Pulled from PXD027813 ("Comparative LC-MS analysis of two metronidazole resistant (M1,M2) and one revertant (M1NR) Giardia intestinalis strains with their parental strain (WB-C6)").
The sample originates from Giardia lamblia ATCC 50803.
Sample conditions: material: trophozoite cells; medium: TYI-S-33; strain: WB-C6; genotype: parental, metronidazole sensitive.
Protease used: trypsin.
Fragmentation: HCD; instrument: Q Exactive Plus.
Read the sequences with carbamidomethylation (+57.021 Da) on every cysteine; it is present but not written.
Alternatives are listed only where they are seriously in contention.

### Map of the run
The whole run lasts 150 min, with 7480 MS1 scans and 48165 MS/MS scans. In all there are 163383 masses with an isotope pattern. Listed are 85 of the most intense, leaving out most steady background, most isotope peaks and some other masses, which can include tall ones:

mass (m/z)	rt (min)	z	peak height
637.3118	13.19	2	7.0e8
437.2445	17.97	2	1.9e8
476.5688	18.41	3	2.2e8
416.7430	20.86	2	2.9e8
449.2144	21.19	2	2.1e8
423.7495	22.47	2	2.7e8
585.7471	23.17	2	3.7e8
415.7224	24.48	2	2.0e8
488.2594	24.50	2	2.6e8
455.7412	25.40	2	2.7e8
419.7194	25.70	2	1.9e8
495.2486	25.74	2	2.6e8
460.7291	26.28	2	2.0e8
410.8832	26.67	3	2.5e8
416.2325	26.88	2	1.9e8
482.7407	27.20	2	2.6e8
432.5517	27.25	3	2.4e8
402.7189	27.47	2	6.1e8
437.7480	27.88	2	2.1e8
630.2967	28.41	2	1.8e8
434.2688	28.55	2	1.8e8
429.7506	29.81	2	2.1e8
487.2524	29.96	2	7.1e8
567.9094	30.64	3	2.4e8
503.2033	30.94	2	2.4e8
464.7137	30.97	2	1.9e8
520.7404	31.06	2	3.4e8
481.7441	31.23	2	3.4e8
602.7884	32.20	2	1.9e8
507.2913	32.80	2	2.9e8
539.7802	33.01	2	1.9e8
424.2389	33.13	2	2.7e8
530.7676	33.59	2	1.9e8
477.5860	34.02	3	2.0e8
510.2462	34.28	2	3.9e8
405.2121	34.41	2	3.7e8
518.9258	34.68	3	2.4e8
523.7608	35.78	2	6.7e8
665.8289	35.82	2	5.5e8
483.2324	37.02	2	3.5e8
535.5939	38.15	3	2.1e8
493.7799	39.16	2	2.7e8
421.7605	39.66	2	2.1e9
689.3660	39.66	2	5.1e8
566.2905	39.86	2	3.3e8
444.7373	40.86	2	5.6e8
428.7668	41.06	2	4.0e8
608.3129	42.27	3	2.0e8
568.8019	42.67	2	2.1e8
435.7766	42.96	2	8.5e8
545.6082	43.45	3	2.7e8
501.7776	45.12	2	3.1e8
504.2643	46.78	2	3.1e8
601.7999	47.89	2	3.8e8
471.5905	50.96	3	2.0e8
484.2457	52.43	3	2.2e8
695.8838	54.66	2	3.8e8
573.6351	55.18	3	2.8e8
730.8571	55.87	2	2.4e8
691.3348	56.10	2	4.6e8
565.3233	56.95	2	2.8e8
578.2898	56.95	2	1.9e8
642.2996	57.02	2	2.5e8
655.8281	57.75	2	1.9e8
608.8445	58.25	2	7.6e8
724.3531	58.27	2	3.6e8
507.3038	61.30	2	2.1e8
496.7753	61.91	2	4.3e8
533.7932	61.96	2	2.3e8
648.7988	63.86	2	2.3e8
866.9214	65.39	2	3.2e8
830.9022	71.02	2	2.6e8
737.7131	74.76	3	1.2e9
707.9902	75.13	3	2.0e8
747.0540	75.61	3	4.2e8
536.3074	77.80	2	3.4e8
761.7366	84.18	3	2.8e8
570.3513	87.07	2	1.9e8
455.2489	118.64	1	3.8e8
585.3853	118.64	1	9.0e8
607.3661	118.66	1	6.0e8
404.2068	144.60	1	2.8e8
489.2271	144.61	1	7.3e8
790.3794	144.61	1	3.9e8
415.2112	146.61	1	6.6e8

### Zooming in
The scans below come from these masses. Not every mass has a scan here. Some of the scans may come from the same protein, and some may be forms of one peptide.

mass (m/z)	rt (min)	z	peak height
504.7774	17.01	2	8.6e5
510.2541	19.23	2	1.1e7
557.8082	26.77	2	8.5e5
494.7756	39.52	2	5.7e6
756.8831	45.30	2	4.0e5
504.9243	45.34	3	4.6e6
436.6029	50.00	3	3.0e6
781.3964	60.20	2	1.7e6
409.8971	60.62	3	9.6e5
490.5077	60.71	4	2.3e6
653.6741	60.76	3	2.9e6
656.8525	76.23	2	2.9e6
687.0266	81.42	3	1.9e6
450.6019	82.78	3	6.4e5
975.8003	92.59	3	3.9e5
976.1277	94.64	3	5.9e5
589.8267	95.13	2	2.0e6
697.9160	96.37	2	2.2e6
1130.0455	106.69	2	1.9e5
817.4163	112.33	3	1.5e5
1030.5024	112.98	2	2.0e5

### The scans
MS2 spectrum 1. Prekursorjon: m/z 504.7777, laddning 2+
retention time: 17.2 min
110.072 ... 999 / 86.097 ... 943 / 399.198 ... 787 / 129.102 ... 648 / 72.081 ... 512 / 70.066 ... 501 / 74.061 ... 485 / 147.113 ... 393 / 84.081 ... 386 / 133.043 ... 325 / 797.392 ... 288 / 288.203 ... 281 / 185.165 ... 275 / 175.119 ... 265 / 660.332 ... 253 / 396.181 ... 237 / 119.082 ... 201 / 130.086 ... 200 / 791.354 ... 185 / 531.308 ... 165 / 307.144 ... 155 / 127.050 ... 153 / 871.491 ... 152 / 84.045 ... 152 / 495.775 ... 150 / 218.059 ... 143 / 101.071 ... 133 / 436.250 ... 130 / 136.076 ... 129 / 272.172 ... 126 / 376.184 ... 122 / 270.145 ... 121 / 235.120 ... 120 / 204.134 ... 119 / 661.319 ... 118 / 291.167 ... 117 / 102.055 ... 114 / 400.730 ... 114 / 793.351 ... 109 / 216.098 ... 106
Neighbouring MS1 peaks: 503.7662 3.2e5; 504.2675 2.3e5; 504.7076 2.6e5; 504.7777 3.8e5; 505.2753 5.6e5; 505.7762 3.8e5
Fragment annotation: none
Assignment: no peptide assigned

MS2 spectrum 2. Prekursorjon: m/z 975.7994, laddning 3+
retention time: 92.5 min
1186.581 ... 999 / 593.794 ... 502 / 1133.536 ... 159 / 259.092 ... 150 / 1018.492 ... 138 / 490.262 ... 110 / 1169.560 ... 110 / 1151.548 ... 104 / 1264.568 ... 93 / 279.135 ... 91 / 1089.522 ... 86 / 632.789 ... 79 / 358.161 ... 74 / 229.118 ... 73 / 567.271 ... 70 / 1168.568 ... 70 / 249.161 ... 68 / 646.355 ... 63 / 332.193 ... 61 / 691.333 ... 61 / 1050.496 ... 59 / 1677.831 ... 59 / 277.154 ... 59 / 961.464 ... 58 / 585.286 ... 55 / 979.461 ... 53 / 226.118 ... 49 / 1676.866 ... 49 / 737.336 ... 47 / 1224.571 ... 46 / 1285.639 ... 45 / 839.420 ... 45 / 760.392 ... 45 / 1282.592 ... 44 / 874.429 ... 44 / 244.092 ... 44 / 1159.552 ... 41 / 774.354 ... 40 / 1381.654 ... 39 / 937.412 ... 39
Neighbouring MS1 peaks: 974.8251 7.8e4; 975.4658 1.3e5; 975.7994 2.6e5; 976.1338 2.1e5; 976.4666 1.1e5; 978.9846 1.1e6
Fragment annotation: 332.193 -> y3 +GQK, 490.262 -> y5 +GT, 646.355 -> y7 +GV, 760.392 -> y8 +N, 874.429 -> y9 +N, 961.464 -> y10 +S, 1018.492 -> y11 +G, 1089.522 -> y12 +A, 1186.581 -> y13 +P, 593.794 -> y13++, 1285.639 -> y14 +V, 277.154 -> b2 +YL, 737.336 -> b6, 979.461 -> b8 +LE, 1050.496 -> b9 +A, 1151.548 -> b10 +T, 1282.592 -> b11 +M, 1381.654 -> b12 +V, 1168.568 -> y13-H2O, 1169.560 -> y13-NH3, 585.286 -> y13-NH3++, 1133.536 -> b10-H2O, 1264.568 -> b11-H2O, 249.161 -> a2, 226.118 -> internal PAG, 229.118 -> internal VE, 259.092 -> internal EE, 358.161 -> internal VEE
Assignment: YLTTEELEATMVEEVPAGSNNGVGTGQK selected as M+1 (prob. 99%)

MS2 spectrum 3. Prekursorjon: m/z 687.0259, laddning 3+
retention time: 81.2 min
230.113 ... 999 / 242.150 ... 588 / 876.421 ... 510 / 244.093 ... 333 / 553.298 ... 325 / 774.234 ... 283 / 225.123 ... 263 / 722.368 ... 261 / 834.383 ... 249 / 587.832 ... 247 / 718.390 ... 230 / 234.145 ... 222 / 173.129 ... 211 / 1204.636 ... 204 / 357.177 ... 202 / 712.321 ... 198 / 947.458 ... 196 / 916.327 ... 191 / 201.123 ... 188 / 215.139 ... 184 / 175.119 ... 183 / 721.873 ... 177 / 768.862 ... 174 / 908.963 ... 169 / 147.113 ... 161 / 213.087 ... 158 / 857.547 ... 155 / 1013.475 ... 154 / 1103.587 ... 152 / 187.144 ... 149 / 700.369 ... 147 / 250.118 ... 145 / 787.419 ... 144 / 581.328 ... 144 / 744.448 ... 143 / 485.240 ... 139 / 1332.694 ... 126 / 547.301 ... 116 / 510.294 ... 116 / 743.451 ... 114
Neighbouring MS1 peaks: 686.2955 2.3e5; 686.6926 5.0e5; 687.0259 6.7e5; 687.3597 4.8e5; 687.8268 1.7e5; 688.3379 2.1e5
Fragment annotation: 147.113 -> y1 +K, 234.145 -> y2 +S, 510.294 -> y4 +YL, 581.328 -> y5 +A, 718.390 -> y6 +H, 1103.587 -> y10, 1204.636 -> y11 +T, 1332.694 -> y12 +Q, 787.419 -> y14++ +LQ, 908.963 -> y16++ +NE, 242.150 -> b2 +LQ, 485.240 -> b4 +NE, 721.873 -> y13-H2O++, 722.368 -> y13-NH3++, 225.123 -> b2-NH3, 357.177 -> internal NEL
Assignment: LQNELQQTSNALHAYLSK selected as M+1 (prob. 99%)

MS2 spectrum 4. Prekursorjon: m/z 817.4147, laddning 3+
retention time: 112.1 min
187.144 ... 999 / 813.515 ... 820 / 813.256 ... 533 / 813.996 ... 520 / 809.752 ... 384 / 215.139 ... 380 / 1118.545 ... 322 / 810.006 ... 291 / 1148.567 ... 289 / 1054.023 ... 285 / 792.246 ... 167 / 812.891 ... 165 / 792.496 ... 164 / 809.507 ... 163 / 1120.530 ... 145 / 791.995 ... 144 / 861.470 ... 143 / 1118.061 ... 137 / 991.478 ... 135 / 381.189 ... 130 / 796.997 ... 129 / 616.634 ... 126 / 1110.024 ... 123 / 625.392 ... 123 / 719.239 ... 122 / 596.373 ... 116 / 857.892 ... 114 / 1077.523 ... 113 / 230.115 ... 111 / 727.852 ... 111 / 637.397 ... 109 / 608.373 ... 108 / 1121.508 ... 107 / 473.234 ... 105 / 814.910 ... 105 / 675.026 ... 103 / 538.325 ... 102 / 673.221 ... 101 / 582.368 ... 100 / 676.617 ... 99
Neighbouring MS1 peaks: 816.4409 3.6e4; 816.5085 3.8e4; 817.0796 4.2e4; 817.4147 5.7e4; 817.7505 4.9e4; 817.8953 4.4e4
Fragment annotation: 473.234 -> y3 +YYK, 991.478 -> y7, 1120.530 -> y8 +E, 1054.023 -> y17++, 1118.061 -> y18++ +Q, 215.139 -> b2 +TL, 187.144 -> a2
Assignment: TLQTTFRPDVAVEFIEEYYK selected as M+1 (prob. 70%)

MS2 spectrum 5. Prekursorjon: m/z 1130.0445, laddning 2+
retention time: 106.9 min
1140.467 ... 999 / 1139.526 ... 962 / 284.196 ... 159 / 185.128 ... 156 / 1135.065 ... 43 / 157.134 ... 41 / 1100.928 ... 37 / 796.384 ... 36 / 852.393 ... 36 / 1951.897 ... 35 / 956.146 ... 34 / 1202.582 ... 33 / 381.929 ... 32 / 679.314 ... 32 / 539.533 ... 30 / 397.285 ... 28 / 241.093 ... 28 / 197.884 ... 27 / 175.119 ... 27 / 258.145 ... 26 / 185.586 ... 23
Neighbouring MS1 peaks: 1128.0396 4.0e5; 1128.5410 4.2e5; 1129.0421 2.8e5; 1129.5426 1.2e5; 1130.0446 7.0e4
Fragment annotation: none
Assignment: unknown

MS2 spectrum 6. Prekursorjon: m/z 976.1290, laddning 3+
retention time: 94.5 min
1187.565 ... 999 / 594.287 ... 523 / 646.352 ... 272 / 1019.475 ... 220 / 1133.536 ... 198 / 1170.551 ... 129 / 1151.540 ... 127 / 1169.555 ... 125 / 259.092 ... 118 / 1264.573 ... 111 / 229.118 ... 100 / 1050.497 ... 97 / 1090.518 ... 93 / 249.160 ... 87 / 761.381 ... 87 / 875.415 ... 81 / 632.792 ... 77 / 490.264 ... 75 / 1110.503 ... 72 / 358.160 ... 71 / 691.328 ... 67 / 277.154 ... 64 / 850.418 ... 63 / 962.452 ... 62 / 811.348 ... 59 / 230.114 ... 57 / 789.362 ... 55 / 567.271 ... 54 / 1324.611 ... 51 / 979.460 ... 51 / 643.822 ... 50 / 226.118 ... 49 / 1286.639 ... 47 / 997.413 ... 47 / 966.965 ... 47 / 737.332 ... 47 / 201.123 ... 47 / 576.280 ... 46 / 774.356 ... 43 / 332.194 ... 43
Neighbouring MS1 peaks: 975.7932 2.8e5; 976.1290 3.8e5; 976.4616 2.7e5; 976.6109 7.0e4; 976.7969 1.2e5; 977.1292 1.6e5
Fragment annotation: 332.194 -> y3 +GQK, 490.264 -> y5 +GT, 646.352 -> y7 +GV, 761.381 -> y8 +N[Deamidated], 875.415 -> y9 +N, 962.452 -> y10 +S, 1019.475 -> y11 +G, 1090.518 -> y12 +A, 1187.565 -> y13 +P, 594.287 -> y13++, 1286.639 -> y14 +V, 643.822 -> y14++, 277.154 -> b2 +YL, 737.332 -> b6, 850.418 -> b7 +L, 979.460 -> b8 +E, 1050.497 -> b9 +A, 1151.540 -> b10 +T, 1169.555 -> y13-H2O, 1170.551 -> y13-NH3, 1133.536 -> b10-H2O, 1264.573 -> b11-H2O, 249.160 -> a2, 201.123 -> internal VE-CO, 226.118 -> internal PAG, 229.118 -> internal VE, 259.092 -> internal EE, 358.160 -> internal VEE
Assignment: YLTTEELEATMVEEVPAGSNN[Deamidated]GVGTGQK selected as M+1 (prob. 90%)

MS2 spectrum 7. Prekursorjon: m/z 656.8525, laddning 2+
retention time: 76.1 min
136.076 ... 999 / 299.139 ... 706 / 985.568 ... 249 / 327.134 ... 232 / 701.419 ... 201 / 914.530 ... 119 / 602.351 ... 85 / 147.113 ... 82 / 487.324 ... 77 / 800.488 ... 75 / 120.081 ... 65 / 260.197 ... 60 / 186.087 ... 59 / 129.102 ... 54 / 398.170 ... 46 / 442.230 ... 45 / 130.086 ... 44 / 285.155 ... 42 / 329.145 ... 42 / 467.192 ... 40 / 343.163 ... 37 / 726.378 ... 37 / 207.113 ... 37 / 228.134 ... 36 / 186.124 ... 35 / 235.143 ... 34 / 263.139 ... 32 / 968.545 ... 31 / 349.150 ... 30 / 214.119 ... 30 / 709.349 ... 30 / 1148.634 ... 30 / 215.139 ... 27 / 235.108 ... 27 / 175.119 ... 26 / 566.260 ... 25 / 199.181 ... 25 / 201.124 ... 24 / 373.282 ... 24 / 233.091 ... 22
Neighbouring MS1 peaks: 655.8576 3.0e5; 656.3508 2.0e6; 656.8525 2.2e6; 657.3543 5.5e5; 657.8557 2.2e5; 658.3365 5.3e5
Fragment annotation: 147.113 -> y1 +K, 260.197 -> y2 +I, 373.282 -> y3 +L, 487.324 -> y4 +N, 602.351 -> y5 +D, 701.419 -> y6 +V, 800.488 -> y7 +V, 914.530 -> y8 +N, 985.568 -> y9 +A, 1148.634 -> y10 +Y, 327.134 -> b2 +YY, 398.170 -> b3 +A, 129.102 -> y1-H2O, 130.086 -> y1-NH3, 968.545 -> y9-NH3, 299.139 -> a2, 186.087 -> internal AN, 186.124 -> internal NV-CO, 207.113 -> internal YA-CO, 214.119 -> internal NV, 228.134 -> internal NL, 235.108 -> internal YA, 285.155 -> internal ANV, 329.145 -> internal VDN, 343.163 -> internal DNL, 349.150 -> internal YAN, 442.230 -> internal VDNL, 136.076 -> Imm-Y
Assignment: YYANVVDNLIK selected as M+1 (prob. 99%)

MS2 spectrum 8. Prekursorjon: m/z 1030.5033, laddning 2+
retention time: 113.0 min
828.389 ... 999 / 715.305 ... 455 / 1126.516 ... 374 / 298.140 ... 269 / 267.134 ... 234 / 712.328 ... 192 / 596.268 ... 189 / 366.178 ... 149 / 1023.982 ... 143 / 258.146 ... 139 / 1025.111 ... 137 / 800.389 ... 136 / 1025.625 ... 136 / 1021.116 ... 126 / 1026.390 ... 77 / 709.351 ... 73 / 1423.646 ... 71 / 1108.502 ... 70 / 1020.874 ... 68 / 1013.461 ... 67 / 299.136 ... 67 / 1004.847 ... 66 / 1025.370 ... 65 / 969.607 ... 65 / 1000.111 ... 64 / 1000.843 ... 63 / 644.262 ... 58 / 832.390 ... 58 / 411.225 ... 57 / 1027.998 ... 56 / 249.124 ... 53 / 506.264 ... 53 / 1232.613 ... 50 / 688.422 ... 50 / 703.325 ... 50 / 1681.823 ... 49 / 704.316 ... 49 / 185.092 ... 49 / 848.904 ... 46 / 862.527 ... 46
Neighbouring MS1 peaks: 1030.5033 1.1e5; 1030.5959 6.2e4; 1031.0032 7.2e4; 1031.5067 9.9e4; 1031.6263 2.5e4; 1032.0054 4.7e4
Fragment annotation: 267.134 -> y2 +FT, 1232.613 -> y12, 366.178 -> b3 +DLH, 644.262 -> b5 +YD, 715.305 -> b6 +A, 828.389 -> b7 +L, 1126.516 -> b10 +PSN, 1423.646 -> b13 +PAE, 712.328 -> b13++, 249.124 -> y2-H2O, 506.264 -> y5-H2O, 1108.502 -> b10-H2O, 703.325 -> b13-H2O++, 832.390 -> b16-NH3++, 800.389 -> a7, 185.092 -> internal PS, 258.146 -> internal LSG, 298.140 -> internal PAE, 299.136 -> internal PSN, 411.225 -> internal PAEL, 596.268 -> internal PSNPAE
Assignment: DLHYDALPSNPAELSGLFT (prob. 90%)

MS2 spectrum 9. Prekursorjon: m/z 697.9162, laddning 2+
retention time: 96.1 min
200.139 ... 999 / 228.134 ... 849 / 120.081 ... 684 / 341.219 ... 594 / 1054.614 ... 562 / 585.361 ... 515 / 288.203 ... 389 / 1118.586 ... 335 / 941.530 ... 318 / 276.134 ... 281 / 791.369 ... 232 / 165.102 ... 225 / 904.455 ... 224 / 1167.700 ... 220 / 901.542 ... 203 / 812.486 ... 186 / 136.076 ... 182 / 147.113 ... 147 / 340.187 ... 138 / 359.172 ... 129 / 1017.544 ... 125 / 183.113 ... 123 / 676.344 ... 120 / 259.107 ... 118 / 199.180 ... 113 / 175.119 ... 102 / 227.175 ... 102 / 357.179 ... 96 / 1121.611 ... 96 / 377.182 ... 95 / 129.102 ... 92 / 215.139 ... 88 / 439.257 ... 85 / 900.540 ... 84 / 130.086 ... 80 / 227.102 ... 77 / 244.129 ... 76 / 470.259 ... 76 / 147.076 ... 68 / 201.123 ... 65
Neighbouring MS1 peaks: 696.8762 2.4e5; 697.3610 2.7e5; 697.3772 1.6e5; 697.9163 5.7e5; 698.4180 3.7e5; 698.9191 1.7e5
Fragment annotation: 147.113 -> y1 +K, 585.361 -> y5, 812.486 -> y7 +NL, 941.530 -> y8 +E, 1054.614 -> y9 +L, 1167.700 -> y10 +I, 228.134 -> b2 +NL, 341.219 -> b3 +I, 129.102 -> y1-H2O, 130.086 -> y1-NH3, 200.139 -> a2, 199.180 -> internal LI-CO, 227.102 -> internal PE, 227.175 -> internal LI, 340.187 -> internal LPE, 357.179 -> internal LEN, 439.257 -> internal PELV, 470.259 -> internal ILEN
Assignment: NLILENLPELVK (prob. 99%)

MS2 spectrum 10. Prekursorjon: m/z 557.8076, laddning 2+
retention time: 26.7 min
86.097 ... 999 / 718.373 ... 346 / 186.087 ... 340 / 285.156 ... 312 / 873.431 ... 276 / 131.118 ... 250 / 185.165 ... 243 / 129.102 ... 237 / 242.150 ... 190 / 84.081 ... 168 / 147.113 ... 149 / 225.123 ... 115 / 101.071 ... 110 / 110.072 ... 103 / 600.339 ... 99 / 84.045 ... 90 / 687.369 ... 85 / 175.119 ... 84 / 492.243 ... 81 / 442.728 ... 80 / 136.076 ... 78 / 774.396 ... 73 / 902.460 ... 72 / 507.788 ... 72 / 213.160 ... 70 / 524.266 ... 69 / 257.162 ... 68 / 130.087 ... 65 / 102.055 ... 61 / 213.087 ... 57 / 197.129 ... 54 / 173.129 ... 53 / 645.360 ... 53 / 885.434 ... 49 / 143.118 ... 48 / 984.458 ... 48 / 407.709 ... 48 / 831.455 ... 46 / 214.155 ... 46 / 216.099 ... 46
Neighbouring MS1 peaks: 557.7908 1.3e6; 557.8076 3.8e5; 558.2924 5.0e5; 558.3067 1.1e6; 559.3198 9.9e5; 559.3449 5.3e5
Fragment annotation: 147.113 -> y1 +K, 645.360 -> y6, 774.396 -> y7 +E, 902.460 -> y8 +Q, 213.160 -> b2 +VI, 129.102 -> y1-H2O, 130.087 -> y1-NH3, 885.434 -> y8-NH3, 442.728 -> y8-H2O++, 524.266 -> b5-NH3, 185.165 -> a2, 84.045 -> Imm-E-H2O, 84.081 -> Imm-K-NH3, 86.097 -> Imm-L/I, 101.071 -> Imm-Q, 102.055 -> Imm-E
Assignment: VIQEAVQAEK (prob. 90%)

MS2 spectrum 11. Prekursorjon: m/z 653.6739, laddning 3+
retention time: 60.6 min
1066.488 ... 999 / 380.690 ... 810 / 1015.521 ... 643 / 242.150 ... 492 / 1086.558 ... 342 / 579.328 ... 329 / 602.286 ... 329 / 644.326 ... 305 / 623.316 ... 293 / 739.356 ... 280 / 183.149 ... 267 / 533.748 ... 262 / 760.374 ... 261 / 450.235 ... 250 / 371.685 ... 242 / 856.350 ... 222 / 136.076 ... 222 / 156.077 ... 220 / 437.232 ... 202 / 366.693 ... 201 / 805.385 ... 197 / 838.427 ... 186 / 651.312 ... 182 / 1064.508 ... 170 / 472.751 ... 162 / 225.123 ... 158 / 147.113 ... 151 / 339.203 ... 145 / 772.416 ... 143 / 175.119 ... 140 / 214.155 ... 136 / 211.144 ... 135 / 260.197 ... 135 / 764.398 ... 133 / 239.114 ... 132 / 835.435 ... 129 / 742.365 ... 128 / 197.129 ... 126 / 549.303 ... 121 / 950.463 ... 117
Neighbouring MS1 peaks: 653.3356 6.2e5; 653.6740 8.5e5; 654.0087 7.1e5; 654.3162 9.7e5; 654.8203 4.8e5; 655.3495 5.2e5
Fragment annotation: 147.113 -> y1 +K, 805.385 -> y7, 1015.521 -> y9 +PL, 1086.558 -> y10 +A, 239.114 -> b2 +HT, 623.316 -> b6, 760.374 -> b7 +H, 380.690 -> b7++, 437.232 -> b8++ +I, 472.751 -> b9++ +A, 742.365 -> b7-H2O, 371.685 -> b7-H2O++
Assignment: HTVLGDHIAPLSAQEGWK (prob. 90%)

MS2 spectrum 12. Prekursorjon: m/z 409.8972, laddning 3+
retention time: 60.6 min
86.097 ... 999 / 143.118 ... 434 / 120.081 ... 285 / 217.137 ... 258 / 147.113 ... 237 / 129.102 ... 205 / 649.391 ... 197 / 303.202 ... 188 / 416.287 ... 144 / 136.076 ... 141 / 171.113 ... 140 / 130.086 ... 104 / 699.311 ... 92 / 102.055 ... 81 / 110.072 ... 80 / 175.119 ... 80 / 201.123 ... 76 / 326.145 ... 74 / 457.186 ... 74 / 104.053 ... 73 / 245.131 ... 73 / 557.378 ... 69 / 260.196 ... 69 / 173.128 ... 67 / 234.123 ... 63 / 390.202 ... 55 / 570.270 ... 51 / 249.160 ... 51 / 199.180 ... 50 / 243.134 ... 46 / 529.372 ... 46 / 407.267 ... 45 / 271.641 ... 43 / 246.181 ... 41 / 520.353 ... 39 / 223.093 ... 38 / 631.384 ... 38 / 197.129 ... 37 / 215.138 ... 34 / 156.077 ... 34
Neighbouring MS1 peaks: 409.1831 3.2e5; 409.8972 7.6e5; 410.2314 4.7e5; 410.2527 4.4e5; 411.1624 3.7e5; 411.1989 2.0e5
Fragment annotation: 147.113 -> y1 +K, 246.181 -> y2 +V, 303.202 -> y3 +G, 416.287 -> y4 +I, 529.372 -> y5 +I, 326.145 -> b3 +STH, 457.186 -> b4 +M, 570.270 -> b5 +L, 699.311 -> b6 +E, 129.102 -> y1-H2O, 130.086 -> y1-NH3, 143.118 -> internal IG-CO, 171.113 -> internal IG, 215.138 -> internal LE-CO, 217.137 -> internal ML-CO, 243.134 -> internal LE, 245.131 -> internal ML, 86.097 -> Imm-L/I, 102.055 -> Imm-E, 104.053 -> Imm-M, 110.072 -> Imm-H
Assignment: STHMLEIIGVK (prob. 99%)

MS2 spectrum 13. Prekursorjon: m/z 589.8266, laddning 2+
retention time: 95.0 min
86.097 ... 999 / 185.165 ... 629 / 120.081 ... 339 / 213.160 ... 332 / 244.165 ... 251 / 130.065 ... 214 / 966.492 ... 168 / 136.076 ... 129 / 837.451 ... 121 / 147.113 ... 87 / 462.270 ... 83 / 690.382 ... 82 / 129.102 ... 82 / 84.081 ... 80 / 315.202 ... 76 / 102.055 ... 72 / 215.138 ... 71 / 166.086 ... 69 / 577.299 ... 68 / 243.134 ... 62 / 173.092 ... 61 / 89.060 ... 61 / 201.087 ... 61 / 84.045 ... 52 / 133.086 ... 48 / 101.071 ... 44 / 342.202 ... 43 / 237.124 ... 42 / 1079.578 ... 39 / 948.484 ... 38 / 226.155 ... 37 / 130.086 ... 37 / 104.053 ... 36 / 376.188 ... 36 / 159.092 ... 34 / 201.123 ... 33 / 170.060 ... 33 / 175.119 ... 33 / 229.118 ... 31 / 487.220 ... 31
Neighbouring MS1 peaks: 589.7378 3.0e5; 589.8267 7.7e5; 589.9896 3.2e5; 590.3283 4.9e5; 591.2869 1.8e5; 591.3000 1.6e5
Fragment annotation: 147.113 -> y1 +K, 244.165 -> y2 +P, 315.202 -> y3 +A, 462.270 -> y4 +F, 577.299 -> y5 +D, 690.382 -> y6 +L, 837.451 -> y7 +F, 966.492 -> y8 +E, 1079.578 -> y9 +L, 213.160 -> b2 +VL, 342.202 -> b3 +E, 129.102 -> y1-H2O, 130.086 -> y1-NH3, 226.155 -> y2-H2O, 948.484 -> y8-H2O, 185.165 -> a2, 201.123 -> internal LD-CO, 215.138 -> internal LE-CO, 229.118 -> internal LD, 243.134 -> internal LE, 376.188 -> internal FLD, 84.045 -> Imm-E-H2O, 84.081 -> Imm-K-NH3, 86.097 -> Imm-L/I, 102.055 -> Imm-E, 120.081 -> Imm-F
Assignment: VLEFLDFAPK (prob. 99%)

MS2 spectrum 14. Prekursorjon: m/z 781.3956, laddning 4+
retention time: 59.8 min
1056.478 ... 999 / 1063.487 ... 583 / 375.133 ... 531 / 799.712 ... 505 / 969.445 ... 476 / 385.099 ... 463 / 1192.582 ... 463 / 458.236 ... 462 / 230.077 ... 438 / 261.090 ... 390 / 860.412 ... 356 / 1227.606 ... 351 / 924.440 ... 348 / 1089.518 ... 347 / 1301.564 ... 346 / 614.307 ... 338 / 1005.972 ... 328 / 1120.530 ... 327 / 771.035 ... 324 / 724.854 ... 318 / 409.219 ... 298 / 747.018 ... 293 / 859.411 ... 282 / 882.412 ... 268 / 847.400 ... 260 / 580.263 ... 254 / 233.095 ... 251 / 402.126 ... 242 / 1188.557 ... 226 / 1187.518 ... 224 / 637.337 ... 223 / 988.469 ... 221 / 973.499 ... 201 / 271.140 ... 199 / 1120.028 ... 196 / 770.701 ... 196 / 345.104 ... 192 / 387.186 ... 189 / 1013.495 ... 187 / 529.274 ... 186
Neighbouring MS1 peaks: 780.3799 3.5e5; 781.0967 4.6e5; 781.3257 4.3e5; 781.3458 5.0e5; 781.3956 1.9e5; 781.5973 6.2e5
Fragment annotation: none
Assignment: not identified

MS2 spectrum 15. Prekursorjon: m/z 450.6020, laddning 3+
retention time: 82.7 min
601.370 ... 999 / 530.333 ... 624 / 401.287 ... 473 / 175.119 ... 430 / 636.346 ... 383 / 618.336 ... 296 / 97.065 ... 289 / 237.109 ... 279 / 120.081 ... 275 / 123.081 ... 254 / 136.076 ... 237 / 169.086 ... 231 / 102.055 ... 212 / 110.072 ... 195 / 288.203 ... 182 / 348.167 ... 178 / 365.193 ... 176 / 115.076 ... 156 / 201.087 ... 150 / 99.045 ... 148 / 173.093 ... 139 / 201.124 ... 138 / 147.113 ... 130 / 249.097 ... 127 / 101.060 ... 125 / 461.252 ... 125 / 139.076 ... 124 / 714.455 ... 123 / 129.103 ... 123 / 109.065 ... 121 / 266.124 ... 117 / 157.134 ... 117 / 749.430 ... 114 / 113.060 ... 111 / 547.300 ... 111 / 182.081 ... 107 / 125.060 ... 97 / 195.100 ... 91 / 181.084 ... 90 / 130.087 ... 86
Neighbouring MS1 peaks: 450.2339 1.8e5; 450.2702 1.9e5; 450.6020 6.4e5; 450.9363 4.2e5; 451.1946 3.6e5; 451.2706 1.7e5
Fragment annotation: 175.119 -> y1 +R, 288.203 -> y2 +L, 401.287 -> y3 +L, 530.333 -> y4 +E, 601.370 -> y5 +A, 714.455 -> y6 +L, 266.124 -> b2 +QH, 365.193 -> b3 +V, 636.346 -> b6 +ISA, 749.430 -> b7 +L, 249.097 -> b2-NH3, 348.167 -> b3-NH3, 461.252 -> b4-NH3, 547.300 -> b5-H2O, 618.336 -> b6-H2O, 173.093 -> internal AE-CO, 201.087 -> internal AE, 201.124 -> internal IS, 102.055 -> Imm-E, 110.072 -> Imm-H
Assignment: QHVISALAELLR (prob. 99%)

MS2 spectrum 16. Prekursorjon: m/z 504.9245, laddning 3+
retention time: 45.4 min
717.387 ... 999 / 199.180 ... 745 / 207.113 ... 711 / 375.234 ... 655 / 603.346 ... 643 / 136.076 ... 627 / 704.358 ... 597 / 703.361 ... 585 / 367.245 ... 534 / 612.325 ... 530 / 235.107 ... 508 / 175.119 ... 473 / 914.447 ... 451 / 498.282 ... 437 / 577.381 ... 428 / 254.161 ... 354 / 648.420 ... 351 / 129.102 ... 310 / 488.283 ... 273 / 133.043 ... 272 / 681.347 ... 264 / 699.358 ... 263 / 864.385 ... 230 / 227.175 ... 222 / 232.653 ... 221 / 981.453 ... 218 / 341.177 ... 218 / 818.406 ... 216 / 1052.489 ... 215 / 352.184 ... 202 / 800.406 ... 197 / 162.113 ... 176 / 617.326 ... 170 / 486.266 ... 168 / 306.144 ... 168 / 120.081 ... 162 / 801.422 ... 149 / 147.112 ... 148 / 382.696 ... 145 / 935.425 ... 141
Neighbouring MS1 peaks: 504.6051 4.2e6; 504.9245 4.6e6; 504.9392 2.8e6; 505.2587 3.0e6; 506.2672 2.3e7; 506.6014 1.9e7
Fragment annotation: 147.112 -> y1 +K, 703.361 -> y6, 352.184 -> y6++, 981.453 -> y8 +YD, 1052.489 -> y9 +A, 227.175 -> b2 +LI, 129.102 -> y1-H2O, 199.180 -> a2, 306.144 -> internal AYA, 136.076 -> Imm-Y
Assignment: LIAYAYDPDESKK (prob. 90%)

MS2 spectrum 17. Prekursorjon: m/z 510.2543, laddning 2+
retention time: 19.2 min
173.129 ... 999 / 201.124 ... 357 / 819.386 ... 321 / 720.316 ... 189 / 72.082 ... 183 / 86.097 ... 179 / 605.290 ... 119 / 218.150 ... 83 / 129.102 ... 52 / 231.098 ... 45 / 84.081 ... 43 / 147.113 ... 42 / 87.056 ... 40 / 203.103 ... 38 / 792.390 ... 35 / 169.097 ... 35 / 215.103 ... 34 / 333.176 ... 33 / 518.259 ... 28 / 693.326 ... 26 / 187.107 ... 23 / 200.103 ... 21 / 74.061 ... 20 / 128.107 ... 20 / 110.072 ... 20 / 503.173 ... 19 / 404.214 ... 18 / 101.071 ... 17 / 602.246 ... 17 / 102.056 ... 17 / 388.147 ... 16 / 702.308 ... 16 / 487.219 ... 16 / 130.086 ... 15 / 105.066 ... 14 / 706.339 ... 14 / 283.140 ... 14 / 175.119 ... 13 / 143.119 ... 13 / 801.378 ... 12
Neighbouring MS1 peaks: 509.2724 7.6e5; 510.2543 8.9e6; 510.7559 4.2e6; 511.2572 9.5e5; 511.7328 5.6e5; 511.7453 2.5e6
Fragment annotation: 147.113 -> y1 +K, 218.150 -> y2 +A, 333.176 -> y3 +D, 404.214 -> y4 +A, 518.259 -> y5 +N, 605.290 -> y6 +S, 720.316 -> y7 +D, 819.386 -> y8 +V, 201.124 -> b2 +SI, 129.102 -> y1-H2O, 130.086 -> y1-NH3, 702.308 -> y7-H2O, 801.378 -> y8-H2O, 173.129 -> a2, 187.107 -> internal VD-CO, 215.103 -> internal VD, 388.147 -> internal DSNA, 72.082 -> Imm-V, 84.081 -> Imm-K-NH3, 86.097 -> Imm-L/I, 87.056 -> Imm-N
Assignment: SIVDSNADAK (prob. 99%)

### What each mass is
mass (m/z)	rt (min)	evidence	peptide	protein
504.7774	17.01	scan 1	unlabelled	-
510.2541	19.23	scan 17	SIVDSNADAK	Uncharacterized protein (A8BAD0)
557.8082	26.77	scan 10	VIQEAVQAEK	Uncharacterized protein (V6TI04)
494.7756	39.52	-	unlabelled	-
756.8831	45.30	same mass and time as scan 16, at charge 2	LIAYAYDPDESKK	Uncharacterized protein (A8BAD0)
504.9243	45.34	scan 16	LIAYAYDPDESKK	Uncharacterized protein (A8BAD0)
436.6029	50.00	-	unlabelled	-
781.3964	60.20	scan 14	unlabelled	-
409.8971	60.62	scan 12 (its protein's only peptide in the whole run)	STHMLEIIGVK	Ribosome biogenesis protein NSA2 homolog (A8B8T6) (rests on one peptide)
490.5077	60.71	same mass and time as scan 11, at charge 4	HTVLGDHIAPLSAQEGWK	arginine--tRNA ligase (A8B9N2)
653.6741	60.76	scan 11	HTVLGDHIAPLSAQEGWK	arginine--tRNA ligase (A8B9N2)
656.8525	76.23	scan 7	YYANVVDNLIK selected as M+1	Uncharacterized protein (A8BAD0)
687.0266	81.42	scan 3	LQNELQQTSNALHAYLSK selected as M+1	Uncharacterized protein (A8BAD0)
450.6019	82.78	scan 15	QHVISALAELLR	Uncharacterized protein (A8BAD0)
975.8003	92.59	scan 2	YLTTEELEATMVEEVPAGSNNGVGTGQK selected as M+1	Uncharacterized protein (A8BAD0)
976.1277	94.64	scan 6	YLTTEELEATMVEEVPAGSNN[Deamidated]GVGTGQK selected as M+1	Uncharacterized protein (A8BAD0)
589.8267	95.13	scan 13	VLEFLDFAPK	Uncharacterized protein (A8BAD0)
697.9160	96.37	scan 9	NLILENLPELVK	Uncharacterized protein (A8BAD0)
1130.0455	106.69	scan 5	unlabelled	-
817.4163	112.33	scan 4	TLQTTFRPDVAVEFIEEYYK selected as M+1 (uncertain)	Uncharacterized protein (A8BAD0), if the peptide is right
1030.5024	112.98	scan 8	DLHYDALPSNPAELSGLFT	arginine--tRNA ligase (A8B9N2)

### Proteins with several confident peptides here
- Scans 2, 3, 6, 7, 9, 13, 15, 16 and 17: 8 peptides of Uncharacterized protein (GL50803_0017255, A8BAD0). These scans cover residues 36-53, 60-72, 117-144, 271-282, 323-333, 382-393, 549-558 and 640-649 of its 664 residues. Scan 4 may belong here too.
- Scans 8 and 11: 2 peptides of arginine--tRNA ligase (GL50803_0010521, A8B9N2). These scans cover residues 13-30 and 67-85 of its 621 residues.